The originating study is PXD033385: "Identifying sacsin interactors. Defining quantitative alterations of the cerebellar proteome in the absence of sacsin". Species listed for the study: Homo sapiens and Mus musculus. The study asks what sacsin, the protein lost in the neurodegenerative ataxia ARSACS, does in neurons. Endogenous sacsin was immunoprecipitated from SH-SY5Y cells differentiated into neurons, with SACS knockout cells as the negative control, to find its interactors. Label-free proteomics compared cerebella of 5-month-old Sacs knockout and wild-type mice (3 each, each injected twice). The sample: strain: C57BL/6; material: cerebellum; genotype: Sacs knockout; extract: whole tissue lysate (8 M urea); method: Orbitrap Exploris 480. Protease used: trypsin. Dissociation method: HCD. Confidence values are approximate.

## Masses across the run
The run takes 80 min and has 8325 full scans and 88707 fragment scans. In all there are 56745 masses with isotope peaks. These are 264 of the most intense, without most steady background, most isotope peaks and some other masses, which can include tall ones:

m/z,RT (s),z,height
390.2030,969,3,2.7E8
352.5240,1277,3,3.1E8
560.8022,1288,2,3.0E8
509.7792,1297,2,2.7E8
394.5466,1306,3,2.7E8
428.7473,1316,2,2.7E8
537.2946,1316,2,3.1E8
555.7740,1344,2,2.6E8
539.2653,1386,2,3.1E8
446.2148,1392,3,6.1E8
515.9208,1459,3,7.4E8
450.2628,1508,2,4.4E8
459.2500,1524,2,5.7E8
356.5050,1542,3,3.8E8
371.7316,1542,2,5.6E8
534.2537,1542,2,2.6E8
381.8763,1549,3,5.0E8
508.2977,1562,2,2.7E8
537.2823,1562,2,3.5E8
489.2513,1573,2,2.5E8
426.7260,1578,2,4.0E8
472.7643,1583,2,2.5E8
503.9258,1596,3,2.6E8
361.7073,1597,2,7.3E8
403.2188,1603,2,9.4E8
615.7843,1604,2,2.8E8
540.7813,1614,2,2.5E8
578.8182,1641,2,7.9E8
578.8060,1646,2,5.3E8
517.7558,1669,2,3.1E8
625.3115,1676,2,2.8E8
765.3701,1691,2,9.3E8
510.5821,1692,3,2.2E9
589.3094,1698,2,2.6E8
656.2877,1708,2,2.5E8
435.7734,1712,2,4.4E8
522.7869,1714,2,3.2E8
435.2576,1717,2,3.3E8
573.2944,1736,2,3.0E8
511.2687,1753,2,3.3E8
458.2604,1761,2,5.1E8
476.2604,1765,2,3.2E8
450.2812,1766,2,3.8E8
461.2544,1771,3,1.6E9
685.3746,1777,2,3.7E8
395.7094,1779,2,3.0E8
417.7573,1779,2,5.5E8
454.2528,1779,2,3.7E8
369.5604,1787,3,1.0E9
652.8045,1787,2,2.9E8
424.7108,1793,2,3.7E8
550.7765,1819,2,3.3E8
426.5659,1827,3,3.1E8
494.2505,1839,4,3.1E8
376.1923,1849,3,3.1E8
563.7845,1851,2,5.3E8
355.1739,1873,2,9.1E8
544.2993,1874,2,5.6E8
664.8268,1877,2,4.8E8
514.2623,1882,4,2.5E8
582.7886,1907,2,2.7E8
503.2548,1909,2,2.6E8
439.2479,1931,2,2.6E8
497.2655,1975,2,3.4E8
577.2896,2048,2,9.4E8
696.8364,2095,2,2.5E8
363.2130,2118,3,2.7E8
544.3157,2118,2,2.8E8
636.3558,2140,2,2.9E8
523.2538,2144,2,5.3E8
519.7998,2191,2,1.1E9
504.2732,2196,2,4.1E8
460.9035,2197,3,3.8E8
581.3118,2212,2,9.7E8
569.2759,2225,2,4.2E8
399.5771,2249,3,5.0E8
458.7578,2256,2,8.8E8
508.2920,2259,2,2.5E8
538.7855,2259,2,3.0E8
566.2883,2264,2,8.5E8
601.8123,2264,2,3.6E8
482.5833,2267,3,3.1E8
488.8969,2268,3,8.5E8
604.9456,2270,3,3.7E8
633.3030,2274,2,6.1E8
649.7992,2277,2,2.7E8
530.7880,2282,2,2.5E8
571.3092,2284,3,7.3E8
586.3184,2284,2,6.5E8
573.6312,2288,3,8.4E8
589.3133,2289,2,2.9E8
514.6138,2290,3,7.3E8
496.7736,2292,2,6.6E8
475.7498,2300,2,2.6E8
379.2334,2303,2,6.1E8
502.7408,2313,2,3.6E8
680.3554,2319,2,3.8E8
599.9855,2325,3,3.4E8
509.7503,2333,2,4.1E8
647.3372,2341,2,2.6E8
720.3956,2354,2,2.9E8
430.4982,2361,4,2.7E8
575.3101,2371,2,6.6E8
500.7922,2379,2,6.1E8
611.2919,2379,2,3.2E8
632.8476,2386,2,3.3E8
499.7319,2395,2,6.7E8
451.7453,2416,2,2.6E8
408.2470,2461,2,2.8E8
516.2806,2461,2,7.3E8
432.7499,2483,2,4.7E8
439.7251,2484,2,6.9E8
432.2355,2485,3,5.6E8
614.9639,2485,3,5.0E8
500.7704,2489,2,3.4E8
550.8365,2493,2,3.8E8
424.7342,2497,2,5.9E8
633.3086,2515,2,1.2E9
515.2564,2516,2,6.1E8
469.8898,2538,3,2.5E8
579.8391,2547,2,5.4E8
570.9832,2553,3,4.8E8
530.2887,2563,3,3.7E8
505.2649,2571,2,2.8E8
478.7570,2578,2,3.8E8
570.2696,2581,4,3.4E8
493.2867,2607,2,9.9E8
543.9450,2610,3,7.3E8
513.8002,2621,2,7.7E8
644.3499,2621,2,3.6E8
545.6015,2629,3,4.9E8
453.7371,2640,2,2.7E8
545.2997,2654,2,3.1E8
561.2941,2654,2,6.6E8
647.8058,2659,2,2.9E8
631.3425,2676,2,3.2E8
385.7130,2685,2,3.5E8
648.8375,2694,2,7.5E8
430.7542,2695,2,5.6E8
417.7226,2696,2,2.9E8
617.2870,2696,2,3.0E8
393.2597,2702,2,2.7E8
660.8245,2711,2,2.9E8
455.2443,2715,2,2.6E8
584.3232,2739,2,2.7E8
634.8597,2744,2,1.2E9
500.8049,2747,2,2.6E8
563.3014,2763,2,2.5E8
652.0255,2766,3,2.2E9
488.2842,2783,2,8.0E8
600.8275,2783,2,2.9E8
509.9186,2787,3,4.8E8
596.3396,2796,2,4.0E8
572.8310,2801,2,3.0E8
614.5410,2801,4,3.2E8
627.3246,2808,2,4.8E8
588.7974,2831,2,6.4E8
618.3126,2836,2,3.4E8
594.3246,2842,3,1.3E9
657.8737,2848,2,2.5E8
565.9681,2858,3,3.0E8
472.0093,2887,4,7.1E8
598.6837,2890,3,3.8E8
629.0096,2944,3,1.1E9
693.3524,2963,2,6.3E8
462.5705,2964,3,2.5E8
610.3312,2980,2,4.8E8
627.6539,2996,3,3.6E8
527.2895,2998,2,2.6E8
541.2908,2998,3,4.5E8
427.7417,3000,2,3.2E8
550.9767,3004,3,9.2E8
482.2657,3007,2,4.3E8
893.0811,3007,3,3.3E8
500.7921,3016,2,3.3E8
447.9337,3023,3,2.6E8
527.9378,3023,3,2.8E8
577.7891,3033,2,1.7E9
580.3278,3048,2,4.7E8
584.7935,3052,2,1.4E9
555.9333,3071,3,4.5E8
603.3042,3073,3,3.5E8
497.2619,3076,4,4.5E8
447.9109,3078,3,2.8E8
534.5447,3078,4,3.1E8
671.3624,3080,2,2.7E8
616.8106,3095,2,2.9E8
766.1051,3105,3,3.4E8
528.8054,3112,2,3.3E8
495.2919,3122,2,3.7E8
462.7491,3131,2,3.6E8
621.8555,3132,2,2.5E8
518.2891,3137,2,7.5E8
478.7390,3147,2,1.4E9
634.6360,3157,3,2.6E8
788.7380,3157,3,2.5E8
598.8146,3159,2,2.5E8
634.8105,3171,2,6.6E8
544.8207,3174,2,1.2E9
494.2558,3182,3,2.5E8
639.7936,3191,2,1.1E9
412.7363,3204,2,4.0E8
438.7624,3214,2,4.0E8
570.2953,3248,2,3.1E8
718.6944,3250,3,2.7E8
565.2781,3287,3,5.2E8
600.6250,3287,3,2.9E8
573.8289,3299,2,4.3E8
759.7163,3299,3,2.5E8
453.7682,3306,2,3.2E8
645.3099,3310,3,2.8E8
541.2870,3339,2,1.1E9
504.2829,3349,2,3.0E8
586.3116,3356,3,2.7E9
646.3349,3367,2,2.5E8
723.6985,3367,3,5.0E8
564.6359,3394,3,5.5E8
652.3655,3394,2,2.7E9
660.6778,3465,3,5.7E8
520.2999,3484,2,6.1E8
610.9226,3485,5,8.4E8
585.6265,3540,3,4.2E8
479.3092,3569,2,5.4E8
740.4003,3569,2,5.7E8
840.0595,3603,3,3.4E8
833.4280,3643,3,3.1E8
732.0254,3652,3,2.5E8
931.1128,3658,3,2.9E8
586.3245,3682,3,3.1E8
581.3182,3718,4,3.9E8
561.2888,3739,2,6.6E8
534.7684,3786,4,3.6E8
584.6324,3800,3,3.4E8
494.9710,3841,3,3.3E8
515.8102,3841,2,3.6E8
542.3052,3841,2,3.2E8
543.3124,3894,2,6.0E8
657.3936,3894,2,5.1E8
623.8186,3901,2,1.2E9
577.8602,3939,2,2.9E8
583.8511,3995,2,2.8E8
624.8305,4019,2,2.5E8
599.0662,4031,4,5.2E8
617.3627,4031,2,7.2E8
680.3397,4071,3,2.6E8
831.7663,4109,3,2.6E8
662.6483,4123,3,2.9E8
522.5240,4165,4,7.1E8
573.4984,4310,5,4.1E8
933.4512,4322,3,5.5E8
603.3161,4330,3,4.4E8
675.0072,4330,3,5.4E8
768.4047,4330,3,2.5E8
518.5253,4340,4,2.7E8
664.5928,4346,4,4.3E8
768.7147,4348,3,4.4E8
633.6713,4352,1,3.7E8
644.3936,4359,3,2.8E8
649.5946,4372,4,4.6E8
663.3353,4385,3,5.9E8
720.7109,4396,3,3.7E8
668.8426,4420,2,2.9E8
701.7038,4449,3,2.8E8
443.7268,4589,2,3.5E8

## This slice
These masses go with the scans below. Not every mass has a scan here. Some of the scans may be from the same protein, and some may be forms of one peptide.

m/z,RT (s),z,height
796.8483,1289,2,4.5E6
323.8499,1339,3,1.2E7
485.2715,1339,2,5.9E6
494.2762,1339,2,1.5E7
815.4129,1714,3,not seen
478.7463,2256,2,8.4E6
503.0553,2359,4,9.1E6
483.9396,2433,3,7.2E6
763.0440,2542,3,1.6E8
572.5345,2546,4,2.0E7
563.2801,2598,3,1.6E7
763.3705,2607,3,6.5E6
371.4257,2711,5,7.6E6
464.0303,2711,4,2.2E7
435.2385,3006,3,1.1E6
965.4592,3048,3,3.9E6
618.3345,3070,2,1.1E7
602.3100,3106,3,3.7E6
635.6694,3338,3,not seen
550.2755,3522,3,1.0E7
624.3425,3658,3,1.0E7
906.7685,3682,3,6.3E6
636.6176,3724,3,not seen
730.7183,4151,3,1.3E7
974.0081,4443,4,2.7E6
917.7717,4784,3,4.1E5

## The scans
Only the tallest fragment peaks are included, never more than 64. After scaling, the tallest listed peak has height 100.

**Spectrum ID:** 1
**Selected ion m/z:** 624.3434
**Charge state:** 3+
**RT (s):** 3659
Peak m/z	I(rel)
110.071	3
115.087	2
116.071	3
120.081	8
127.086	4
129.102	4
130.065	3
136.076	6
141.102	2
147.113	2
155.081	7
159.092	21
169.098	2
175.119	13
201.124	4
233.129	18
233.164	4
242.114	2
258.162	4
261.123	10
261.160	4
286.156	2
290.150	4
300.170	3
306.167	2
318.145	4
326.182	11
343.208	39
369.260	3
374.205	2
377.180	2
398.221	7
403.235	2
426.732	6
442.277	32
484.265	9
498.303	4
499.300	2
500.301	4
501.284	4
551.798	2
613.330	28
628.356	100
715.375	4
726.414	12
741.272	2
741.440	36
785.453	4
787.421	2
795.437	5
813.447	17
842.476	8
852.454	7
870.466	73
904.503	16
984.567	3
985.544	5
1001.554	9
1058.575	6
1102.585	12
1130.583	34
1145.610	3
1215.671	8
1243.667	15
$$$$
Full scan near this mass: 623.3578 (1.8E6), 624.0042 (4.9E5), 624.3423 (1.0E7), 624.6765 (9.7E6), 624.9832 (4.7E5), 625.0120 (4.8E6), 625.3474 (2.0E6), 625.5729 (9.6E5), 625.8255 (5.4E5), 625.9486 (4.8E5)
Peak identities: 175.119 [y1] | 343.208 [y3] | 442.277 [y4] | 628.356 [y5] | 741.440 [y6] | 904.503 [y7] | 1001.554 [y8] | 501.284 [y8^2] | 1058.575 [y9] | 1145.610 [y10] | 369.260 [b3] | 498.303 [b4] | 613.330 [b5] | 726.414 [b6] | 813.447 [b7] | 870.466 [b8] | 484.265 [b9^2] | 1130.583 [b10] | 1243.667 [b11] | 715.375 [b12^2] | 326.182 [y3-17] | 306.167 [y5-17^2] | 120.081 [b2-17^2] | 795.437 [b7-18] | 398.221 [b7-18^2] | 852.454 [b8-18] | 426.732 [b8-18^2] | 785.453 [a7] | 842.476 [a8] | 1102.585 [a10] | 1215.671 [a11] | 127.086 [internal GP-28] | 141.102 [internal PA-28] | 155.081 [internal GP] | 169.098 [internal PA] | 201.124 [internal LS] | 233.129 [internal PY-28] | 242.114 [internal SGP] | 258.162 [internal WV-28] | 261.123 [internal PY] | 286.156 [internal WV] | 300.170 [internal IW] | 318.145 [internal GPY] | 374.205 [internal PYI] | 136.076 [Imm-Y] | 159.092 [Imm-W]
Possible identities: {"RVIEDLSGPYIWVPAR": "very strong"}
Protein: Disks large homolog 4 (Dlg4, Q62108)

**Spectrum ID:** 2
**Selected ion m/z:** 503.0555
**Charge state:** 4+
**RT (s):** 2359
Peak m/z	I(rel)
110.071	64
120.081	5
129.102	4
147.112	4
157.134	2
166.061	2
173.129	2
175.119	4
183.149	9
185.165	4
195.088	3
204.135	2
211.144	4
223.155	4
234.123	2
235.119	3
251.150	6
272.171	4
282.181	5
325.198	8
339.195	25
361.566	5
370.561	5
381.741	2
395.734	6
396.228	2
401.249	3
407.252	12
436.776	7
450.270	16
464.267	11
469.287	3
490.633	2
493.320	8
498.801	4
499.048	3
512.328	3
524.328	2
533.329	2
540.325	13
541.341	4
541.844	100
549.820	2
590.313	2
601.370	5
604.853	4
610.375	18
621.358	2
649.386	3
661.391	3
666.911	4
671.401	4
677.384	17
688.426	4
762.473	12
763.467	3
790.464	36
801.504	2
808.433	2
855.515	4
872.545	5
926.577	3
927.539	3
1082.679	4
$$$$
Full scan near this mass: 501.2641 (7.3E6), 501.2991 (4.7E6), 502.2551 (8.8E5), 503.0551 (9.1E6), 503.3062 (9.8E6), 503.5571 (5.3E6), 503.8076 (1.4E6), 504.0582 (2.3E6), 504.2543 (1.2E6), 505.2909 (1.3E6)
Peak identities: 175.119 [y1] | 272.171 [y2] | 688.426 [y5] | 801.504 [y6] | 872.545 [y7] | 436.776 [y7^2] | 493.320 [y8^2] | 1082.679 [y9] | 541.844 [y9^2] | 361.566 [y9^3] | 610.375 [y10^2] | 407.252 [y10^3] | 666.911 [y11^2] | 490.633 [y12^3] | 469.287 [b4] | 540.325 [b5] | 677.384 [b6] | 339.195 [b6^2] | 790.464 [b7] | 395.734 [b7^2] | 464.267 [b8^2] | 604.853 [b11^2] | 661.391 [b12^2] | 524.328 [y4-17] | 671.401 [y5-17] | 855.515 [y7-17] | 533.329 [y9-17^2] | 512.328 [a5] | 649.386 [a6] | 762.473 [a7] | 498.801 [precursor-17^4] | 183.149 [internal PI-28] | 211.144 [internal PI] | 223.155 [internal HL-28] | 235.119 [internal HP] | 251.150 [internal HL] | 282.181 [internal PIA] | 110.071 [Imm-H] | 120.081 [Imm-F] | 499.048 [precursor-17^4+i]
Possible identities: {"RLQAAHLHPIAIFIRPR": "very strong"}
Protein: Disks large homolog 4 (Dlg4, Q62108)

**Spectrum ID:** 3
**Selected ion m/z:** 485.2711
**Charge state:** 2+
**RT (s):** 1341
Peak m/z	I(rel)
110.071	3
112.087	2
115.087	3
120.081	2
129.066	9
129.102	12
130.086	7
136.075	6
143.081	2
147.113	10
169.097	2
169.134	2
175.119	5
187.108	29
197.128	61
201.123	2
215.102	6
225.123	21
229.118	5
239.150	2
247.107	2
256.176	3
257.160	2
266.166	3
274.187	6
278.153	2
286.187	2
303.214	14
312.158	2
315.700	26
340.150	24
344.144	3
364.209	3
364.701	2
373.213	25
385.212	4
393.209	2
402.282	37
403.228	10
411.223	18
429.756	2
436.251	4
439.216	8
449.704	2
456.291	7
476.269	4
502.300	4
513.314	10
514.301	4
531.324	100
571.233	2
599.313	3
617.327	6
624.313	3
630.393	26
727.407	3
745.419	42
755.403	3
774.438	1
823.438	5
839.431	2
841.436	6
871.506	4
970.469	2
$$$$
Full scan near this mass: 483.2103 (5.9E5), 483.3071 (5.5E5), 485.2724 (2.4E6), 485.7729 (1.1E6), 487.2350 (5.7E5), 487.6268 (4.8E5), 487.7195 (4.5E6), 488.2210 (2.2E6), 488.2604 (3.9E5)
Peak identities: 147.113 [y1] | 303.214 [y2] | 402.282 [y3] | 531.324 [y4] | 266.166 [y4^2] | 630.393 [y5] | 315.700 [y5^2] | 745.419 [y6] | 373.213 [y6^2] | 429.756 [y7^2] | 225.123 [b2] | 340.150 [b3] | 439.216 [b4] | 823.438 [b7] | 129.102 [y1-18] | 130.086 [y1-17] | 286.187 [y2-17] | 513.314 [y4-18] | 514.301 [y4-17] | 257.160 [y4-18^2] | 727.407 [y6-18] | 364.209 [y6-18^2] | 364.701 [y6-17^2] | 197.128 [a2] | 312.158 [a3] | 411.223 [a4] | 476.269 [precursor-18^2] | 187.108 [internal DV-28] | 201.123 [internal ID-28] | 215.102 [internal DV] | 229.118 [internal ID] | 256.176 [internal VR] | 344.144 [internal DVE] | 112.087 [Imm-R-17]
Possible identities: {"[-18.0106]-EIDVEVRK": "strong"}
Protein: Pyruvate dehydrogenase E1 component subunit alpha, somatic form, mitochondrial (Pdha1, P35486)

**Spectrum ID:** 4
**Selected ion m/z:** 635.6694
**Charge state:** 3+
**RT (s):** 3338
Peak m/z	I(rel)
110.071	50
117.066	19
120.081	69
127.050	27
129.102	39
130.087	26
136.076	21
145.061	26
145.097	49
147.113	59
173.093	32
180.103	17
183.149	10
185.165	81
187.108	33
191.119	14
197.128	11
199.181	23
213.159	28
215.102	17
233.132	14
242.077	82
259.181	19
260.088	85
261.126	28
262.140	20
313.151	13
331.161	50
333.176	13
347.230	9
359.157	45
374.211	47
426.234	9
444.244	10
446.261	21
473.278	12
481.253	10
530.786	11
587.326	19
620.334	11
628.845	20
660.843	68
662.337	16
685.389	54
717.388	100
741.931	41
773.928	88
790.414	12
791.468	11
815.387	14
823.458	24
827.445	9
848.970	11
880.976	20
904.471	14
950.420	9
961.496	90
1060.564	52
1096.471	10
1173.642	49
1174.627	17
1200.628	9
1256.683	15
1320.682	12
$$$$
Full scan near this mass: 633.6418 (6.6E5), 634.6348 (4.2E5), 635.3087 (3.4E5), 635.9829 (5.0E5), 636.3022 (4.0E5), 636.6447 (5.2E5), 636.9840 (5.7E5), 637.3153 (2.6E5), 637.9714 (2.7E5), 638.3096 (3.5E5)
Peak identities: 147.113 [y1] | 262.140 [y2] | 333.176 [y3] | 446.261 [y4] | 662.337 [y6] | 904.471 [y8] | 961.496 [y9] | 481.253 [y9^2] | 1060.564 [y10] | 530.786 [y10^2] | 1173.642 [y11] | 587.326 [y11^2] | 1320.682 [y12] | 660.843 [y12^2] | 717.388 [y13^2] | 773.928 [y14^2] | 823.458 [y15^2] | 880.976 [y16^2] | 145.061 [b2] | 260.088 [b3] | 359.157 [b4] | 129.102 [y1-18] | 130.087 [y1-17] | 1256.683 [y12-64] | 628.845 [y12-64^2] | 685.389 [y13-64^2] | 741.931 [y14-64^2] | 791.468 [y15-64^2] | 127.050 [b2-18] | 242.077 [b3-18] | 117.066 [a2] | 331.161 [a4] | 185.165 [internal VI-28] | 187.108 [internal DV-28] | 213.159 [internal VI] | 215.102 [internal DV] | 233.132 [internal IM[+15.9949]-28] | 261.126 [internal IM[+15.9949]] | 374.211 [internal IIM[+15.9949]] | 473.278 [internal VIIM[+15.9949]]
Possible identities: {"GSDVIIM[+15.9949]LVGNKTDLADK": "very strong"}
Protein: Ras-related protein Rab-6B (Rab6b, P61294) (or a close relative)

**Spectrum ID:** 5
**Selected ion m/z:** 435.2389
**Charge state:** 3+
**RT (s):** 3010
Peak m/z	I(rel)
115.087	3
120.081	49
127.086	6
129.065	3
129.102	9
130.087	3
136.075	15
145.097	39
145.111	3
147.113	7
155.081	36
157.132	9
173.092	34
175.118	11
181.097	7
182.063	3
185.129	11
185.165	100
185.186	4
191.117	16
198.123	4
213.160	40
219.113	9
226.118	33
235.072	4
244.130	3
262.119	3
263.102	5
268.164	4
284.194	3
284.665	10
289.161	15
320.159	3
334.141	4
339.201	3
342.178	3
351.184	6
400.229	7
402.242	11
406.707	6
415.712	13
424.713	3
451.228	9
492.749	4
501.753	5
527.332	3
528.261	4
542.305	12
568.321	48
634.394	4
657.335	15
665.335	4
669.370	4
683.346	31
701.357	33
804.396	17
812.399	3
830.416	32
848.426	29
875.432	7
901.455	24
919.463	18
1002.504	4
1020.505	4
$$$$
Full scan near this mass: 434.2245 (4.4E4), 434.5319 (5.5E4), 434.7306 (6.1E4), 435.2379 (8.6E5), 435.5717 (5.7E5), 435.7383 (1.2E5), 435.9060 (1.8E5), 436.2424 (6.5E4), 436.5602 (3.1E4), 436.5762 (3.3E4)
Peak identities: 175.118 [y1] | 289.161 [y3] | 402.242 [y4] | 701.357 [y7] | 351.184 [y7^2] | 848.426 [y8] | 424.713 [y8^2] | 919.463 [y9] | 1020.505 [y10] | 213.160 [b2] | 284.194 [b3] | 568.321 [y6-18] | 284.665 [y6-18^2] | 683.346 [y7-18] | 342.178 [y7-18^2] | 830.416 [y8-18] | 415.712 [y8-18^2] | 901.455 [y9-18] | 451.228 [y9-18^2] | 1002.504 [y10-18] | 501.753 [y10-18^2] | 185.165 [a2] | 145.097 [internal AT-28] | 155.081 [internal AT-18] | 157.132 [internal LA-28] | 173.092 [internal AT] | 185.129 [internal LA] | 191.117 [internal AF-28] | 219.113 [internal AF] | 226.118 [internal ATA-18] | 244.130 [internal ATA] | 263.102 [internal FD] | 320.159 [internal TAF] | 334.141 [internal AFD] | 120.081 [Imm-F]
Possible identities: {"VLATAFDTT[-18.0106]LGGR": "weak", "VLATAFDT[-18.0106]TLGGR": "weak", "VLATAFD[-18.0106]TTLGGR": "very weak"}
Protein: Heat shock 70 kDa protein 4 (Hspa4, Q61316)

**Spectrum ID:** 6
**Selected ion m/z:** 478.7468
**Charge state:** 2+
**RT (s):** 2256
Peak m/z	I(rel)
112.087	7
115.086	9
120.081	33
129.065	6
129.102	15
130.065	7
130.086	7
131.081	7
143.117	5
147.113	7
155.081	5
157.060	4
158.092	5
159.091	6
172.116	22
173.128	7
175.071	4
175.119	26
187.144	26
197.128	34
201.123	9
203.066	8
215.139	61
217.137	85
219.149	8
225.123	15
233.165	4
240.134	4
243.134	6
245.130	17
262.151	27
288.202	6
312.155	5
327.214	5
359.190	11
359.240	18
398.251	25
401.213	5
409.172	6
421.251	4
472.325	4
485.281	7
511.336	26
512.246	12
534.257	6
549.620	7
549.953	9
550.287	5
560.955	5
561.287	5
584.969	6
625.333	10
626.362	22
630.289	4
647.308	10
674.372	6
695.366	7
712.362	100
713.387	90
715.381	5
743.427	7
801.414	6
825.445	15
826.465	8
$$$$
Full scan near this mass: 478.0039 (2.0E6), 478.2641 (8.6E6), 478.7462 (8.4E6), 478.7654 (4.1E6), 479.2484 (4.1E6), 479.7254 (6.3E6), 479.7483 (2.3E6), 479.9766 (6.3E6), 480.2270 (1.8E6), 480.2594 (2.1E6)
Peak identities: 175.119 [y1] | 262.151 [y2] | 512.246 [y4] | 625.333 [y5] | 712.362 [y6] | 825.445 [y7] | 245.130 [b2] | 158.092 [y1-17] | 217.137 [a2] | 112.087 [Imm-R-17]
Possible identities: {"MISLSYSR": "very strong"}
Protein: 26S proteasome non-ATPase regulatory subunit 3 (Psmd3, P14685)

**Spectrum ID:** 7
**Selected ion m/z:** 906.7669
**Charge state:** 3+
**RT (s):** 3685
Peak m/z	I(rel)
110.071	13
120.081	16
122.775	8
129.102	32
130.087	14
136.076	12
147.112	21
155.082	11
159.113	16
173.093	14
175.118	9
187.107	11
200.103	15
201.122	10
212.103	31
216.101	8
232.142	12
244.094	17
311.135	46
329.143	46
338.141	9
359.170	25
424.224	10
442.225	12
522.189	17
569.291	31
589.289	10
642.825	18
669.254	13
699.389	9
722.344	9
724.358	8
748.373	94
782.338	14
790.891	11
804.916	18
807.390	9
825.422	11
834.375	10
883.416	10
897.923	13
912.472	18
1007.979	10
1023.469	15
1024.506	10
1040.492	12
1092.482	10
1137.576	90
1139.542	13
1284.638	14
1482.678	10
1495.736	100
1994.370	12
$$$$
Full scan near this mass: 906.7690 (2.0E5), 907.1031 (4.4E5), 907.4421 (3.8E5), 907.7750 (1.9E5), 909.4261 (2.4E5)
Peak identities: 175.118 [y1] | 232.142 [y2] | 825.422 [y8] | 912.472 [y9] | 1137.576 [y11] | 569.291 [y11^2] | 1284.638 [y12] | 642.825 [y12^2] | 1495.736 [y14] | 748.373 [y14^2] | 804.916 [y15^2] | 1007.979 [y18^2] | 329.143 [b3] | 442.225 [b4] | 589.289 [b5] | 311.135 [b3-18] | 424.224 [b4-18] | 1092.482 [b9-18] | 173.093 [a2] | 200.103 [internal AQ] | 201.122 [internal TV] | 212.103 [internal PN] | 244.094 [internal NE] | 359.170 [internal PNF] | 110.071 [Imm-H] | 120.081 [Imm-F] | 136.076 [Imm-Y]
Possible identities: {"EAQIFDYNEIPNFPQSTVQGHAGR": "very strong"}
Protein: Purine nucleoside phosphorylase (Pnp, P23492)

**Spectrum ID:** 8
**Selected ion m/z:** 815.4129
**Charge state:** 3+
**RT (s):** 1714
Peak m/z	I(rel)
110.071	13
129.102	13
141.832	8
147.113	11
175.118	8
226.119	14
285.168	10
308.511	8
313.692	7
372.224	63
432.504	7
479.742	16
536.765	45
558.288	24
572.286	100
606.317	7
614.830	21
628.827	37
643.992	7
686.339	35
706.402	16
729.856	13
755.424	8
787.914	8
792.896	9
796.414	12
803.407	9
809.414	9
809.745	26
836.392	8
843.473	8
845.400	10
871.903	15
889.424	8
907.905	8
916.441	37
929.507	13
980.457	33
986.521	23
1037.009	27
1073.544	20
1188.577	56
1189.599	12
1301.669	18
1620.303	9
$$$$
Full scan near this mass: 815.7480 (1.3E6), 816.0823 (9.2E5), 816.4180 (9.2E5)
Peak identities: 147.113 [y1] | 372.224 [y3] | 929.507 [y9] | 986.521 [y10] | 1073.544 [y11] | 1188.577 [y12] | 1301.669 [y13] | 285.168 [b3] | 706.402 [b8] | 843.473 [b9] | 479.742 [b10^2] | 536.765 [b11^2] | 572.286 [b12^2] | 628.827 [b13^2] | 686.339 [b14^2] | 729.856 [b15^2] | 845.400 [b18^2] | 916.441 [b20^2] | 980.457 [b21^2] | 1037.009 [b22^2] | 129.102 [y1-18] | 836.392 [b18-18^2] | 871.903 [b19-18^2] | 809.414 [precursor-18^3] | 809.745 [precursor-17^3] | 226.119 [internal PQ] | 110.071 [Imm-H]
Possible identities: {"GARPGPGLHDNAIDSGSSAAQLPQK": "very strong"}
Protein: Syndecan-3 (Sdc3, Q64519)

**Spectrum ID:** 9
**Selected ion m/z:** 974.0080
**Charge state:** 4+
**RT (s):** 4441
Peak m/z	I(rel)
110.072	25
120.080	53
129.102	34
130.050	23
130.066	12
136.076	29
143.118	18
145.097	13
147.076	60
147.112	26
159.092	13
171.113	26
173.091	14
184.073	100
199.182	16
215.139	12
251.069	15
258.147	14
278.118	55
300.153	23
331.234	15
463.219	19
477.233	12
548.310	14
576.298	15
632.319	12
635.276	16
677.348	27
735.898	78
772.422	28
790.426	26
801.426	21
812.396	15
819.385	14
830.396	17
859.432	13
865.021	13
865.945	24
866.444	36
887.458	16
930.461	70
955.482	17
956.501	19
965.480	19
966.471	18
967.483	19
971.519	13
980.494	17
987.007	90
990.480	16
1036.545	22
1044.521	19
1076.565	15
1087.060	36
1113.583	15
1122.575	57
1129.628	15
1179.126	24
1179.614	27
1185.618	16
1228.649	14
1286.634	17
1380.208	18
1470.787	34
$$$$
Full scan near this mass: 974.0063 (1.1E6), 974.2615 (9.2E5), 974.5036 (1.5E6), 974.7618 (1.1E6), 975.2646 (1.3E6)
Peak identities: 147.112 [y1] | 331.234 [y3] | 1129.628 [y10] | 1470.787 [y13] | 735.898 [y13^2] | 801.426 [y14^2] | 865.945 [y15^2] | 930.461 [y16^2] | 987.007 [y17^2] | 1036.545 [y18^2] | 1087.060 [y19^2] | 1122.575 [y20^2] | 1179.126 [y21^2] | 1228.649 [y22^2] | 1380.208 [y25^2] | 171.113 [b2] | 300.153 [b3] | 463.219 [b4] | 576.298 [b5] | 677.348 [b6] | 790.426 [b7] | 129.102 [y1-18] | 1113.583 [y20-18^2] | 772.422 [b7-18] | 143.118 [a2] | 145.097 [internal AT-28] | 173.091 [internal AT] | 215.139 [internal LT] | 120.080 [Imm-F] | 136.076 [Imm-Y] | 866.444 [y15^2+i]
Possible identities: {"AVEYLTLSSVASTDVLATVLEEMPPFPERESSILAK": "very strong"}
Protein: AP-2 complex subunit alpha-1 (Ap2a1, P17426)

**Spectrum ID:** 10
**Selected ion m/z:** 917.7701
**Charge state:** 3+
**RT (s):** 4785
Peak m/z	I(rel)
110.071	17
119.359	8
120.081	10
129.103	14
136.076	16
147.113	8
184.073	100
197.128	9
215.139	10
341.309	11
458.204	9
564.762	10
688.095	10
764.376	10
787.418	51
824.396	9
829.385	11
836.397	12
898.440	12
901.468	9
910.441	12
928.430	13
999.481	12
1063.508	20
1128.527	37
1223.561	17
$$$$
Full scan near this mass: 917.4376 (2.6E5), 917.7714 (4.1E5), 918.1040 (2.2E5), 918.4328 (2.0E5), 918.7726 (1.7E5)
Peak identities: no ion series assigned
Possible identities: unknown

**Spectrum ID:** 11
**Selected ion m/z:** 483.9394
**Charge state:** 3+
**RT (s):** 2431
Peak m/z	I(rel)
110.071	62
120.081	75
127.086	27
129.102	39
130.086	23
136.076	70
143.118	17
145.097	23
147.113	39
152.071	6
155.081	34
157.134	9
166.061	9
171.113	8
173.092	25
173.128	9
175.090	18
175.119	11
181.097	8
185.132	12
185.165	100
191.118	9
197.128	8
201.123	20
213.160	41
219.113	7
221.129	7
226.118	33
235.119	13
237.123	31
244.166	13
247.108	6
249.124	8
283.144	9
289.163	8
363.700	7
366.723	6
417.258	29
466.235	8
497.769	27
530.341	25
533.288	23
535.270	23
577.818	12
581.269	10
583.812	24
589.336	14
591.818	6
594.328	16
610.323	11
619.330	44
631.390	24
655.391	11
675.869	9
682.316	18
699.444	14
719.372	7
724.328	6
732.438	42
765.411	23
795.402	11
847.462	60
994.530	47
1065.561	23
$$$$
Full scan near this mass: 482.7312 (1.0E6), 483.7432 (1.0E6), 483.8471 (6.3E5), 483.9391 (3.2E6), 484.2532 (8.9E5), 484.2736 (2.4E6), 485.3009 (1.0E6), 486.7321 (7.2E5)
Peak identities: 147.113 [y1] | 417.258 [y4] | 530.341 [y5] | 631.390 [y6] | 732.438 [y7] | 366.723 [y7^2] | 847.462 [y8] | 994.530 [y9] | 497.769 [y9^2] | 1065.561 [y10] | 533.288 [y10^2] | 583.812 [y11^2] | 619.330 [y12^2] | 675.869 [y13^2] | 213.160 [b2] | 129.102 [y1-18] | 130.086 [y1-17] | 610.323 [y12-18^2] | 185.165 [a2] | 143.118 [internal LG-28] | 145.097 [internal AT-28] | 155.081 [internal AT-18] | 171.113 [internal LG] | 173.092 [internal AT] | 191.118 [internal AF-28] | 219.113 [internal AF] | 120.081 [Imm-F]
Possible identities: {"VLATAFDTTLGGRK": "very strong"}
Protein: Heat shock 70 kDa protein 4 (Hspa4, Q61316)

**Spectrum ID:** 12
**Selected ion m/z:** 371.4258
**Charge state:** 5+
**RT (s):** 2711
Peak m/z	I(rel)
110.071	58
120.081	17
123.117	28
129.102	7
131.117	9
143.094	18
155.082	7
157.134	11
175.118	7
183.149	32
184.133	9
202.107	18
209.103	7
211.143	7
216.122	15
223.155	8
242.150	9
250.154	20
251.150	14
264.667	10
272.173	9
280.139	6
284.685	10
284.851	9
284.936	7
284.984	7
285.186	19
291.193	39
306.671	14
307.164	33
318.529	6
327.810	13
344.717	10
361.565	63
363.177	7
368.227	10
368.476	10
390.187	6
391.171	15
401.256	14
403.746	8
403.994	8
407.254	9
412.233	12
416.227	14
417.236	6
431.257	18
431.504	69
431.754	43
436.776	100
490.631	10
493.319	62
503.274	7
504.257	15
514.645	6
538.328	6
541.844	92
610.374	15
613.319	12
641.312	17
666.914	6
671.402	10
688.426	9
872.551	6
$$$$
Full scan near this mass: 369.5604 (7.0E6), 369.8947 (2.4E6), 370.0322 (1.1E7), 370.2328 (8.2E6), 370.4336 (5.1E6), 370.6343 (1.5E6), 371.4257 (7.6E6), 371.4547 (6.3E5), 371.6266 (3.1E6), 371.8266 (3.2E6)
Relative to scan 2, the neutral mass is about 156.10 Da lighter. The peaks in common include that scan's y7^2, y8^2, y9^2, y9^3, y10^2, y10^3, y11^2 and y12^3.
Peak identities: 175.118 [y1] | 272.173 [y2] | 688.426 [y5] | 344.717 [y5^2] | 401.256 [y6^2] | 872.551 [y7] | 436.776 [y7^2] | 493.319 [y8^2] | 541.844 [y9^2] | 361.565 [y9^3] | 610.374 [y10^2] | 407.254 [y10^3] | 666.914 [y11^2] | 490.631 [y12^3] | 242.150 [b2] | 671.402 [y5-17] | 503.274 [b5-18] | 504.257 [b5-17] | 183.149 [internal PI-28] | 209.103 [internal AH] | 211.143 [internal PI] | 223.155 [internal HL-28] | 251.150 [internal HL] | 280.139 [internal AAH] | 110.071 [Imm-H] | 120.081 [Imm-F]
Possible identities: {"LQAAHLHPIAIFIRPR": "very strong"}
Protein: Disks large homolog 4 (Dlg4, Q62108)

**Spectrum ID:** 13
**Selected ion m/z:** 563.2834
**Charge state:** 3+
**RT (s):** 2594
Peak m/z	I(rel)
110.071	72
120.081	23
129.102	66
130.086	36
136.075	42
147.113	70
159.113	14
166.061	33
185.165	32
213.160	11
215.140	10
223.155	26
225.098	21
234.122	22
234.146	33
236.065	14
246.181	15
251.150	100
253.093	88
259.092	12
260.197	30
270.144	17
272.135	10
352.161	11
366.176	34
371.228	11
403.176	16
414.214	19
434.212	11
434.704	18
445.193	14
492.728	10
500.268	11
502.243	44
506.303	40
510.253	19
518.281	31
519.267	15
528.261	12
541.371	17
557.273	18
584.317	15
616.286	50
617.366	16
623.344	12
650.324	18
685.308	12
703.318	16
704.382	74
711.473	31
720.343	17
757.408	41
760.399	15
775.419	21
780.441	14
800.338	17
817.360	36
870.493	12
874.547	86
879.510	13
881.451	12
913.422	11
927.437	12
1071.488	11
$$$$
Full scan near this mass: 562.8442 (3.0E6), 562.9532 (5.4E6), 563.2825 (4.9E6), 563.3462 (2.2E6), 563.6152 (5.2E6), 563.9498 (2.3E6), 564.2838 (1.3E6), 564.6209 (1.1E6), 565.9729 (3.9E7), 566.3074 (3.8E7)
Peak identities: 147.113 [y1] | 260.197 [y2] | 518.281 [y4] | 704.382 [y6] | 775.419 [y7] | 272.135 [b2] | 403.176 [b3] | 502.243 [b4] | 616.286 [b5] | 703.318 [b6] | 352.161 [b6^2] | 800.338 [b7] | 913.422 [b8] | 492.728 [b9^2] | 1071.488 [b10] | 129.102 [y1-18] | 130.086 [y1-17] | 371.228 [y3-18] | 500.268 [y4-18] | 757.408 [y7-18] | 870.493 [y8-18] | 528.261 [y10-17^2] | 685.308 [b6-18] | 557.273 [precursor-18^3] | 445.193 [internal SVEE]
Possible identities: {"DRMVNSN[-17.0265]LASVEELK": "weak"}
Protein: Pyruvate dehydrogenase E1 component subunit alpha, somatic form, mitochondrial (Pdha1, P35486), if the peptide is right

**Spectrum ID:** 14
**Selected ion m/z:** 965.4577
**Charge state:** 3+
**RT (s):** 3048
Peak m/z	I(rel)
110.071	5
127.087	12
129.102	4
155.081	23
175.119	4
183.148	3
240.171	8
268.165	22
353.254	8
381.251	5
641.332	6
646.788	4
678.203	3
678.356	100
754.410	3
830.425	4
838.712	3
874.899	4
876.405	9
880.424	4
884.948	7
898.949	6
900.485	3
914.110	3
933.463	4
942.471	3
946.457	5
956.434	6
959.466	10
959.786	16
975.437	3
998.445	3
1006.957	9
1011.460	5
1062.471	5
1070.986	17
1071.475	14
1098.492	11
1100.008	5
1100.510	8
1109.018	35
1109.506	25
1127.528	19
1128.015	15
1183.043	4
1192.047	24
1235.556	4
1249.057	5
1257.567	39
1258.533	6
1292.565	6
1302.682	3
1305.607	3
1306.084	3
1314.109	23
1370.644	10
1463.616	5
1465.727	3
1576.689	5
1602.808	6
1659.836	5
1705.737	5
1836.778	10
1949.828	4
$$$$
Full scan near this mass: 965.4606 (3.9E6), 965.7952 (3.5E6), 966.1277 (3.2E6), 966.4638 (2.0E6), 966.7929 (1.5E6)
Peak identities: 175.119 [y1] | 678.356 [y6] | 880.424 [y8] | 1011.460 [y9] | 1098.492 [y10] | 1235.556 [y11] | 1292.565 [y12] | 646.788 [y12^2] | 874.899 [y15^2] | 956.434 [y16^2] | 1006.957 [y17^2] | 1070.986 [y18^2] | 1127.528 [y19^2] | 1192.047 [y20^2] | 1257.567 [y21^2] | 1314.109 [y22^2] | 876.405 [y22^3] | 1370.644 [y23^2] | 914.110 [y23^3] | 946.457 [y24^3] | 155.081 [b2] | 268.165 [b3] | 381.251 [b4] | 641.332 [b6] | 754.410 [b7] | 1302.682 [b11] | 1602.808 [b13] | 1659.836 [b14] | 830.425 [b14^2] | 898.949 [b15^2] | 942.471 [b16^2] | 1109.018 [b19^2] | 998.445 [y17-17^2] | 1062.471 [y18-17^2] | 1183.043 [y20-18^2] | 1249.057 [y21-17^2] | 1305.607 [y22-17^2] | 933.463 [b16-18^2] | 1100.008 [b19-18^2] | 1100.510 [b19-17^2] | 127.087 [a2] | 240.171 [a3] | 353.254 [a4] | 959.466 [precursor-18^3] | 959.786 [precursor-17^3] | 110.071 [Imm-H]
Possible identities: {"GPILMELQTYRYHGHSMSDPGVSYR": "very strong"}
Protein: Pyruvate dehydrogenase E1 component subunit alpha, somatic form, mitochondrial (Pdha1, P35486) (or a close relative)

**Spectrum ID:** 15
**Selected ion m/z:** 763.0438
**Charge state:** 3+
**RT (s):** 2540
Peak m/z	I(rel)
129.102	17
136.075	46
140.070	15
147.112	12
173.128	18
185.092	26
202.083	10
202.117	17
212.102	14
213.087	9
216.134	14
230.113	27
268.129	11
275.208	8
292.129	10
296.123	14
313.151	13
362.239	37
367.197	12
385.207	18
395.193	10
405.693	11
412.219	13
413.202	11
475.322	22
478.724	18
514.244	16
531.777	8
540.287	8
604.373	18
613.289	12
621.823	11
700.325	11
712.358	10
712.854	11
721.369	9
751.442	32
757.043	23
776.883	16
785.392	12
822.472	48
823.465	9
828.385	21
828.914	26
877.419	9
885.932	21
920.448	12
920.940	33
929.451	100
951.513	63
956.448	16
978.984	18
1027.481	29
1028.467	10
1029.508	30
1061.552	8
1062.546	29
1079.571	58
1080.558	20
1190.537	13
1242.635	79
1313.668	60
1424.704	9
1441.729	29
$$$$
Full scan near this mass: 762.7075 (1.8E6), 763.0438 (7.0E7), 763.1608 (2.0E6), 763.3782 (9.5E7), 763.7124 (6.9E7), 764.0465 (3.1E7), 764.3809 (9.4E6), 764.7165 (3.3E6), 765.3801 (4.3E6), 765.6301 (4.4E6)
Peak identities: 147.112 [y1] | 275.208 [y2] | 362.239 [y3] | 475.322 [y4] | 822.472 [y7] | 951.513 [y8] | 1079.571 [y9] | 540.287 [y9^2] | 1242.635 [y10] | 621.823 [y10^2] | 1313.668 [y11] | 1441.729 [y12] | 721.369 [y12^2] | 785.392 [y13^2] | 828.914 [y14^2] | 885.932 [y15^2] | 929.451 [y16^2] | 978.984 [y17^2] | 1029.508 [y18^2] | 230.113 [b2] | 129.102 [y1-18] | 1061.552 [y9-18] | 1062.546 [y9-17] | 531.777 [y9-17^2] | 1424.704 [y12-17] | 712.358 [y12-18^2] | 712.854 [y12-17^2] | 776.883 [y13-17^2] | 877.419 [y15-17^2] | 920.448 [y16-18^2] | 920.940 [y16-17^2] | 212.102 [b2-18] | 213.087 [b2-17] | 313.151 [b3-18] | 412.219 [b4-18] | 413.202 [b4-17] | 613.289 [b6-18] | 700.325 [b7-18] | 828.385 [b8-18] | 956.448 [b9-18] | 1027.481 [b10-18] | 1028.467 [b10-17] | 1190.537 [b11-18] | 202.117 [a2] | 757.043 [precursor-18^3] | 202.083 [internal SN] | 216.134 [internal SK] | 292.129 [internal YQ] | 136.075 [Imm-Y]
Possible identities: {"QTTVSNSQQAYQEAFEISKK": "very strong"}
Protein: 14-3-3 protein beta/alpha (Ywhab, Q9CQV8)

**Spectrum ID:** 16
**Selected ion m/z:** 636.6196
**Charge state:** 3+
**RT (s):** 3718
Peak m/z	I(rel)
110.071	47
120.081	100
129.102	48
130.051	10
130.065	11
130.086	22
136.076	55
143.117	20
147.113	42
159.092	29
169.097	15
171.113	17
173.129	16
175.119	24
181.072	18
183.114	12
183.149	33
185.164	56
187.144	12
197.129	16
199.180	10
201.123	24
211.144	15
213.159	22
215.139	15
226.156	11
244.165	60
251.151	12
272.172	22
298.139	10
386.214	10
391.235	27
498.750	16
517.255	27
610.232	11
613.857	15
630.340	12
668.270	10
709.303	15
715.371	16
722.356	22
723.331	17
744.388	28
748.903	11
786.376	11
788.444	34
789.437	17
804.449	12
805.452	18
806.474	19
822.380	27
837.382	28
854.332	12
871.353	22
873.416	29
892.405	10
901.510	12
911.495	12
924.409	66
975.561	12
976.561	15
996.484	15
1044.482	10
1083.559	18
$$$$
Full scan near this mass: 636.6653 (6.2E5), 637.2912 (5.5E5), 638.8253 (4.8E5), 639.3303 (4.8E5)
Peak identities: 147.113 [y1] | 244.165 [y2] | 391.235 [y3] | 722.356 [y6] | 837.382 [y7] | 924.409 [y8] | 871.353 [b8] | 129.102 [y1-18] | 130.086 [y1-17] | 226.156 [y2-18] | 668.270 [b6-17] | 854.332 [b8-17] | 298.139 [internal PAE] | 120.081 [Imm-F] | 159.092 [Imm-W]
Possible identities: {"WNSPAEEGLSDCEVFPK": "strong"}
Protein: Heat shock 70 kDa protein 4 (Hspa4, Q61316)

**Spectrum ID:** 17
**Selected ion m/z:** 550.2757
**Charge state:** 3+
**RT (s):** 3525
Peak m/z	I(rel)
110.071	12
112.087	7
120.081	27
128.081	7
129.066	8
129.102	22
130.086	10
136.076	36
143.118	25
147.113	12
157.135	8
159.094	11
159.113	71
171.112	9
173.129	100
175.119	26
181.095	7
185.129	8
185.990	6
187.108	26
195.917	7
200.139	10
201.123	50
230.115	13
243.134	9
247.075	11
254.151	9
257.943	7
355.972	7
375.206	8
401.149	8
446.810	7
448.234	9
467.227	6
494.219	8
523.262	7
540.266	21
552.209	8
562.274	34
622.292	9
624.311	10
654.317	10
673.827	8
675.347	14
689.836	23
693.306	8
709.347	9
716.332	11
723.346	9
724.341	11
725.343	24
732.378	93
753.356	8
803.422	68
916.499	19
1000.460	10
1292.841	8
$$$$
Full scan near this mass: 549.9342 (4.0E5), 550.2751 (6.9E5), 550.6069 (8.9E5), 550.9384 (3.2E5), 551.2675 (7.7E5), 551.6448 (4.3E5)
Peak identities: 175.119 [y1] | 448.234 [y3] | 562.274 [y4] | 732.378 [y6] | 803.422 [y7] | 916.499 [y8] | 187.108 [b2] | 723.346 [y13-17^2] | 159.113 [a2] | 112.087 [Imm-R-17]
Possible identities: {"SVMDATQIAGLNC[+57.0215]LR": "very strong"}
Protein: Heat shock 70 kDa protein 4 (Hspa4, Q61316)

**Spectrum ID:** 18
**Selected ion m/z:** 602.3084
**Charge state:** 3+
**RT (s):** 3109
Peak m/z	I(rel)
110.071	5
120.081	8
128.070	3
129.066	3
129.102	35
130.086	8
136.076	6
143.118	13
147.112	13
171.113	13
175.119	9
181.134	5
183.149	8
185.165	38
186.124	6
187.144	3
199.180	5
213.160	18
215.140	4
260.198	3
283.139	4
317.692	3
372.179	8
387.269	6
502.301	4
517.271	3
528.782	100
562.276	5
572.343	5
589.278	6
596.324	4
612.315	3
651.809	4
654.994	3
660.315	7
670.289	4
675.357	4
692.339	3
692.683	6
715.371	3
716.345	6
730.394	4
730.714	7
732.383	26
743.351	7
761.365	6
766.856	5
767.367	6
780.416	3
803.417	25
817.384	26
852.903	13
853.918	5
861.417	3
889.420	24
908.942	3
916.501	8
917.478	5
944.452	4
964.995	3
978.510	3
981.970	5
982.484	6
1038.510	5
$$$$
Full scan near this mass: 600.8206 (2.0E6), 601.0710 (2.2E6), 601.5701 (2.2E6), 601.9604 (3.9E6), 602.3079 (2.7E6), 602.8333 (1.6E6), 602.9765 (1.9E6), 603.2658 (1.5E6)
Relative to scan 17, this peptide measures about 156.10 Da heavier. The peaks in common include that scan's y1, y4, y6, y7 and y8.
Peak identities: 175.119 [y1] | 562.276 [y4] | 675.357 [y5] | 732.383 [y6] | 803.417 [y7] | 916.501 [y8] | 589.278 [b5] | 660.315 [b6] | 761.365 [b7] | 889.420 [b8] | 743.351 [b7-18] | 372.179 [b7-18^2]
Possible identities: {"RSVMDATQIAGLNC[+57.0215]LR": "very strong"}
Protein: Heat shock 70 kDa protein 4 (Hspa4, Q61316)

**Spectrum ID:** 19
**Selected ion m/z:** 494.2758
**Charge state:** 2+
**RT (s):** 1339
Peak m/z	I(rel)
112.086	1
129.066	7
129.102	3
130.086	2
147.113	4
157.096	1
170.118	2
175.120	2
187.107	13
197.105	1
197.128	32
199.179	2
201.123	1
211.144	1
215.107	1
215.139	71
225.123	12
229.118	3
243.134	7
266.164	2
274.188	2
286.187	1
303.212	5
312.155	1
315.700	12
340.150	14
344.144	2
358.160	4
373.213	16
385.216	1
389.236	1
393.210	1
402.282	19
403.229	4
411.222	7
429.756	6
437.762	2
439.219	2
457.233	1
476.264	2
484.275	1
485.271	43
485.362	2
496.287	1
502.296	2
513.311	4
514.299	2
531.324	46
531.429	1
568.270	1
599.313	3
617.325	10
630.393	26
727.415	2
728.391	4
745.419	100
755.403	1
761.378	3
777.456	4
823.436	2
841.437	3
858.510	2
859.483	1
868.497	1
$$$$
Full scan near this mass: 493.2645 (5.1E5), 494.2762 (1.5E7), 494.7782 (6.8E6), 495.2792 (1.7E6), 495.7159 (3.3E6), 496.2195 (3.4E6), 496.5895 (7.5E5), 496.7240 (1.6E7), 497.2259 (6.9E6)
Relative to scan 3, this peptide measures about 18.01 Da heavier. Shared peaks include that scan's y3, y4, y4^2, y5, y5^2, y6, y6^2 and y7^2. Moved by the same mass: that scan's b2 to 243.134, b3 to 358.160, b4 to 457.233, b7 to 841.437.
Peak identities: 147.113 [y1] | 303.212 [y2] | 402.282 [y3] | 531.324 [y4] | 266.164 [y4^2] | 630.393 [y5] | 315.700 [y5^2] | 745.419 [y6] | 373.213 [y6^2] | 858.510 [y7] | 429.756 [y7^2] | 243.134 [b2] | 358.160 [b3] | 457.233 [b4] | 841.437 [b7] | 129.102 [y1-18] | 130.086 [y1-17] | 286.187 [y2-17] | 513.311 [y4-18] | 514.299 [y4-17] | 727.415 [y6-18] | 728.391 [y6-17] | 225.123 [b2-18] | 340.150 [b3-18] | 439.219 [b4-18] | 823.436 [b7-18] | 215.139 [a2] | 485.271 [precursor-18^2] | 201.123 [internal ID-28] | 229.118 [internal ID] | 344.144 [internal DVE] | 385.216 [internal EVR] | 112.086 [Imm-R-17]
Possible identities: {"EIDVEVRK": "very strong"}
Protein: Pyruvate dehydrogenase E1 component subunit alpha, somatic form, mitochondrial (Pdha1, P35486)

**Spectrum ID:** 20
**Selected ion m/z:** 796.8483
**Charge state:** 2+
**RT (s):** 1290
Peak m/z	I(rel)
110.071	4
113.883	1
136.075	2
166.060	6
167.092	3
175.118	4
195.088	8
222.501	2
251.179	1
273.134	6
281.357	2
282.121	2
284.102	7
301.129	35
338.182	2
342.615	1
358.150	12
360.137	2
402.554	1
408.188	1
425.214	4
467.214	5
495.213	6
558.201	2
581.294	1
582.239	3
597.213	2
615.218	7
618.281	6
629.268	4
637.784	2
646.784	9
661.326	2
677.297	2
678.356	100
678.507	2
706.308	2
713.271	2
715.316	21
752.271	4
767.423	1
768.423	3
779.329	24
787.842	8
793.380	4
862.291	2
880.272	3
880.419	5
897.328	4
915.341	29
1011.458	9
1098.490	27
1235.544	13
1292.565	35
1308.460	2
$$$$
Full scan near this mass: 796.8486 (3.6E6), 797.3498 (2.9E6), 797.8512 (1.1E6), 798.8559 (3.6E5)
Compared with scan 14, this peptide measures about 1301.67 Da lighter. Shared peaks include that scan's y1, y6, y8, y9, y10, y11, y12 and y12^2.
Peak identities: 175.118 [y1] | 338.182 [y2] | 425.214 [y3] | 581.294 [y5] | 678.356 [y6] | 793.380 [y7] | 880.419 [y8] | 1011.458 [y9] | 1098.490 [y10] | 1235.544 [y11] | 618.281 [y11^2] | 1292.565 [y12] | 646.784 [y12^2] | 715.316 [y13^2] | 301.129 [b2] | 358.150 [b3] | 495.213 [b4] | 582.239 [b5] | 713.271 [b6] | 915.341 [b8] | 408.188 [y3-17] | 661.326 [y6-17] | 637.784 [y12-18^2] | 706.308 [y13-18^2] | 897.328 [b8-18] | 273.134 [a2] | 467.214 [a4] | 787.842 [precursor-18^2] | 167.092 [internal HG-28] | 195.088 [internal HG] | 282.121 [internal GHS] | 110.071 [Imm-H] | 136.075 [Imm-Y]
Possible identities: {"YHGHSMSDPGVSYR": "very strong"}
Protein: Pyruvate dehydrogenase E1 component subunit alpha, somatic form, mitochondrial (Pdha1, P35486) (or a close relative)

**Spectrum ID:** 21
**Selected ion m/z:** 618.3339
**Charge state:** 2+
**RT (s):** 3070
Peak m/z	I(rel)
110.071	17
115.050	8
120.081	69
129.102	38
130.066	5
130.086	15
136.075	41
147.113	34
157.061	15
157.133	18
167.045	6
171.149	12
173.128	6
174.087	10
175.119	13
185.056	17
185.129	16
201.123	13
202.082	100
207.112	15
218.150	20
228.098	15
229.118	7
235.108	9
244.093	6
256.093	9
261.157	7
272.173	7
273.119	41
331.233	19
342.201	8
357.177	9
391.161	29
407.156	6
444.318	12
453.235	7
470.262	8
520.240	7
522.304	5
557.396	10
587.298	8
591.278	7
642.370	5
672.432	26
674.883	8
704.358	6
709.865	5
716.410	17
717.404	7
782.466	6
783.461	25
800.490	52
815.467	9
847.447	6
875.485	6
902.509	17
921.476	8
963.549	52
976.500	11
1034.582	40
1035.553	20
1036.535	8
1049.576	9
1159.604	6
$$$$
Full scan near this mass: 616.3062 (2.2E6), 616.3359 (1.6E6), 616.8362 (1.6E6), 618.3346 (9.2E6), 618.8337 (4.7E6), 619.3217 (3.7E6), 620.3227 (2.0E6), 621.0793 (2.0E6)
Peak identities: 147.113 [y1] | 218.150 [y2] | 331.233 [y3] | 444.318 [y4] | 557.396 [y5] | 672.432 [y6] | 800.490 [y7] | 963.549 [y8] | 1034.582 [y9] | 202.082 [b2] | 273.119 [b3] | 129.102 [y1-18] | 130.086 [y1-17] | 201.123 [y2-17] | 783.461 [y7-17] | 185.056 [b2-17] | 256.093 [b3-17] | 174.087 [a2] | 157.133 [internal LA-28] | 185.129 [internal LA] | 207.112 [internal AY-28] | 229.118 [internal DL] | 235.108 [internal AY] | 244.093 [internal QD] | 342.201 [internal DLL] | 357.177 [internal QDL] | 407.156 [internal YQD] | 470.262 [internal QDLL] | 520.240 [internal YQDL] | 136.075 [Imm-Y]
Possible identities: {"SNAYQDLLLAK": "very strong"}
Protein: Regulator of G-protein signaling 6 (Rgs6, Q9Z2H2)

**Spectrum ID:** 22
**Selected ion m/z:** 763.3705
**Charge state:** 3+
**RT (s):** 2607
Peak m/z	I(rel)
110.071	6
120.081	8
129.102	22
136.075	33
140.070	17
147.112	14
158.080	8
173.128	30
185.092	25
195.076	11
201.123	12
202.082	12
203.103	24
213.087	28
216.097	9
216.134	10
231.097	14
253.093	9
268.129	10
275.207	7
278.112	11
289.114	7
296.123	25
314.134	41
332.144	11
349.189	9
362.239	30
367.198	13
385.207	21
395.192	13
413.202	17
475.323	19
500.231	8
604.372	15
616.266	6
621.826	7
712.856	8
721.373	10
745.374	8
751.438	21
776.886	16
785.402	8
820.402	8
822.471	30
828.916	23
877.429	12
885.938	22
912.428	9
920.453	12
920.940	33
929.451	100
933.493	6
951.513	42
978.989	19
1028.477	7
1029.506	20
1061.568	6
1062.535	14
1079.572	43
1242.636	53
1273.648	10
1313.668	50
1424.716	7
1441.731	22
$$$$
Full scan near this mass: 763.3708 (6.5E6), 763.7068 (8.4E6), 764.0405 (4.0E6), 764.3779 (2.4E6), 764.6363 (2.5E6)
Compared with scan 15, the neutral mass is about 0.98 Da heavier. The peaks in common include scan 15's y12, y12^2, y13^2, y14^2, y15^2, y16^2, y17^2 and y18^2. Moved by the same mass: scan 15's b2 to 231.097.
Peak identities: 147.112 [y1] | 275.207 [y2] | 362.239 [y3] | 475.323 [y4] | 604.372 [y5] | 751.438 [y6] | 822.471 [y7] | 951.513 [y8] | 1079.572 [y9] | 1242.636 [y10] | 621.826 [y10^2] | 1313.668 [y11] | 1441.731 [y12] | 721.373 [y12^2] | 785.402 [y13^2] | 828.916 [y14^2] | 885.938 [y15^2] | 929.451 [y16^2] | 978.989 [y17^2] | 1029.506 [y18^2] | 231.097 [b2] | 332.144 [b3] | 129.102 [y1-18] | 933.493 [y8-18] | 1061.568 [y9-18] | 1062.535 [y9-17] | 1424.716 [y12-17] | 712.856 [y12-17^2] | 776.886 [y13-17^2] | 820.402 [y14-17^2] | 877.429 [y15-17^2] | 920.453 [y16-18^2] | 920.940 [y16-17^2] | 213.087 [b2-18] | 314.134 [b3-18] | 413.202 [b4-18] | 500.231 [b5-18] | 203.103 [a2] | 173.128 [internal TV-28] | 201.123 [internal TV] | 202.082 [internal SN] | 216.097 [internal SQ] | 216.134 [internal SK] | 289.114 [internal SNS] | 120.081 [Imm-F] | 136.075 [Imm-Y]
Possible identities: {"Q[+0.9840]TTVSNSQQAYQEAFEISKK": "very strong"}
Protein: 14-3-3 protein beta/alpha (Ywhab, Q9CQV8)

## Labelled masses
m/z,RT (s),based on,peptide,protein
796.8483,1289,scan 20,YHGHSMSDPGVSYR,Pdha1 (or a close relative)
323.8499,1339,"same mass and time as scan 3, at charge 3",[-18.0106]-EIDVEVRK,Pdha1
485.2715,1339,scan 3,[-18.0106]-EIDVEVRK,Pdha1
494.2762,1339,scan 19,EIDVEVRK,Pdha1
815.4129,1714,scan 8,GARPGPGLHDNAIDSGSSAAQLPQK,Sdc3
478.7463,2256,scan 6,MISLSYSR,Psmd3
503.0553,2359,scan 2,RLQAAHLHPIAIFIRPR,Dlg4
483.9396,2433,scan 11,VLATAFDTTLGGRK,Hspa4
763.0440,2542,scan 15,QTTVSNSQQAYQEAFEISKK,Ywhab
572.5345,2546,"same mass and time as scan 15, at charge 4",QTTVSNSQQAYQEAFEISKK,Ywhab
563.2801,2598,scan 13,DRMVNSN[-17.0265]LASVEELK (uncertain),"Pdha1, if the peptide is right"
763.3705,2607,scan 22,Q[+0.9840]TTVSNSQQAYQEAFEISKK,Ywhab
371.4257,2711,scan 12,LQAAHLHPIAIFIRPR,Dlg4
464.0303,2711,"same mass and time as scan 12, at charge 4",LQAAHLHPIAIFIRPR,Dlg4
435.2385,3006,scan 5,VLATAFDTT[-18.0106]LGGR (site uncertain),Hspa4
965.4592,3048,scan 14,GPILMELQTYRYHGHSMSDPGVSYR,Pdha1 (or a close relative)
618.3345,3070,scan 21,SNAYQDLLLAK,Rgs6
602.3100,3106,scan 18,RSVMDATQIAGLNC[+57.0215]LR,Hspa4
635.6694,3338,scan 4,GSDVIIM[+15.9949]LVGNKTDLADK,Rab6b (or a close relative)
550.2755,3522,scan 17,SVMDATQIAGLNC[+57.0215]LR,Hspa4
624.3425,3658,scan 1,RVIEDLSGPYIWVPAR,Dlg4
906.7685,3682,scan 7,EAQIFDYNEIPNFPQSTVQGHAGR,Pnp
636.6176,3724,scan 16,WNSPAEEGLSDCEVFPK,Hspa4
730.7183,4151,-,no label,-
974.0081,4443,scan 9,AVEYLTLSSVASTDVLATVLEEMPPFPERESSILAK,Ap2a1
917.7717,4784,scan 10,no label,-

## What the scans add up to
- Scans 1, 2 and 12: 3 peptides of Disks large homolog 4 (Dlg4, Q62108). These scans cover residues 637-653 and 706-721 of its 724 residues.
- Scans 3, 14, 19 and 20: 3 peptides of Pyruvate dehydrogenase E1 component subunit alpha, somatic form, mitochondrial (Pdha1, P35486). These scans cover residues 278-302 and 337-344 of its 390 residues. 2 of the peptides could also come from a close relative. Scan 13 may belong here too.
- Scans 5, 11, 16, 17 and 18: 5 peptides of Heat shock 70 kDa protein 4 (Hspa4, Q61316). These scans cover residues 154-169, 222-235 and 406-422 of its 841 residues.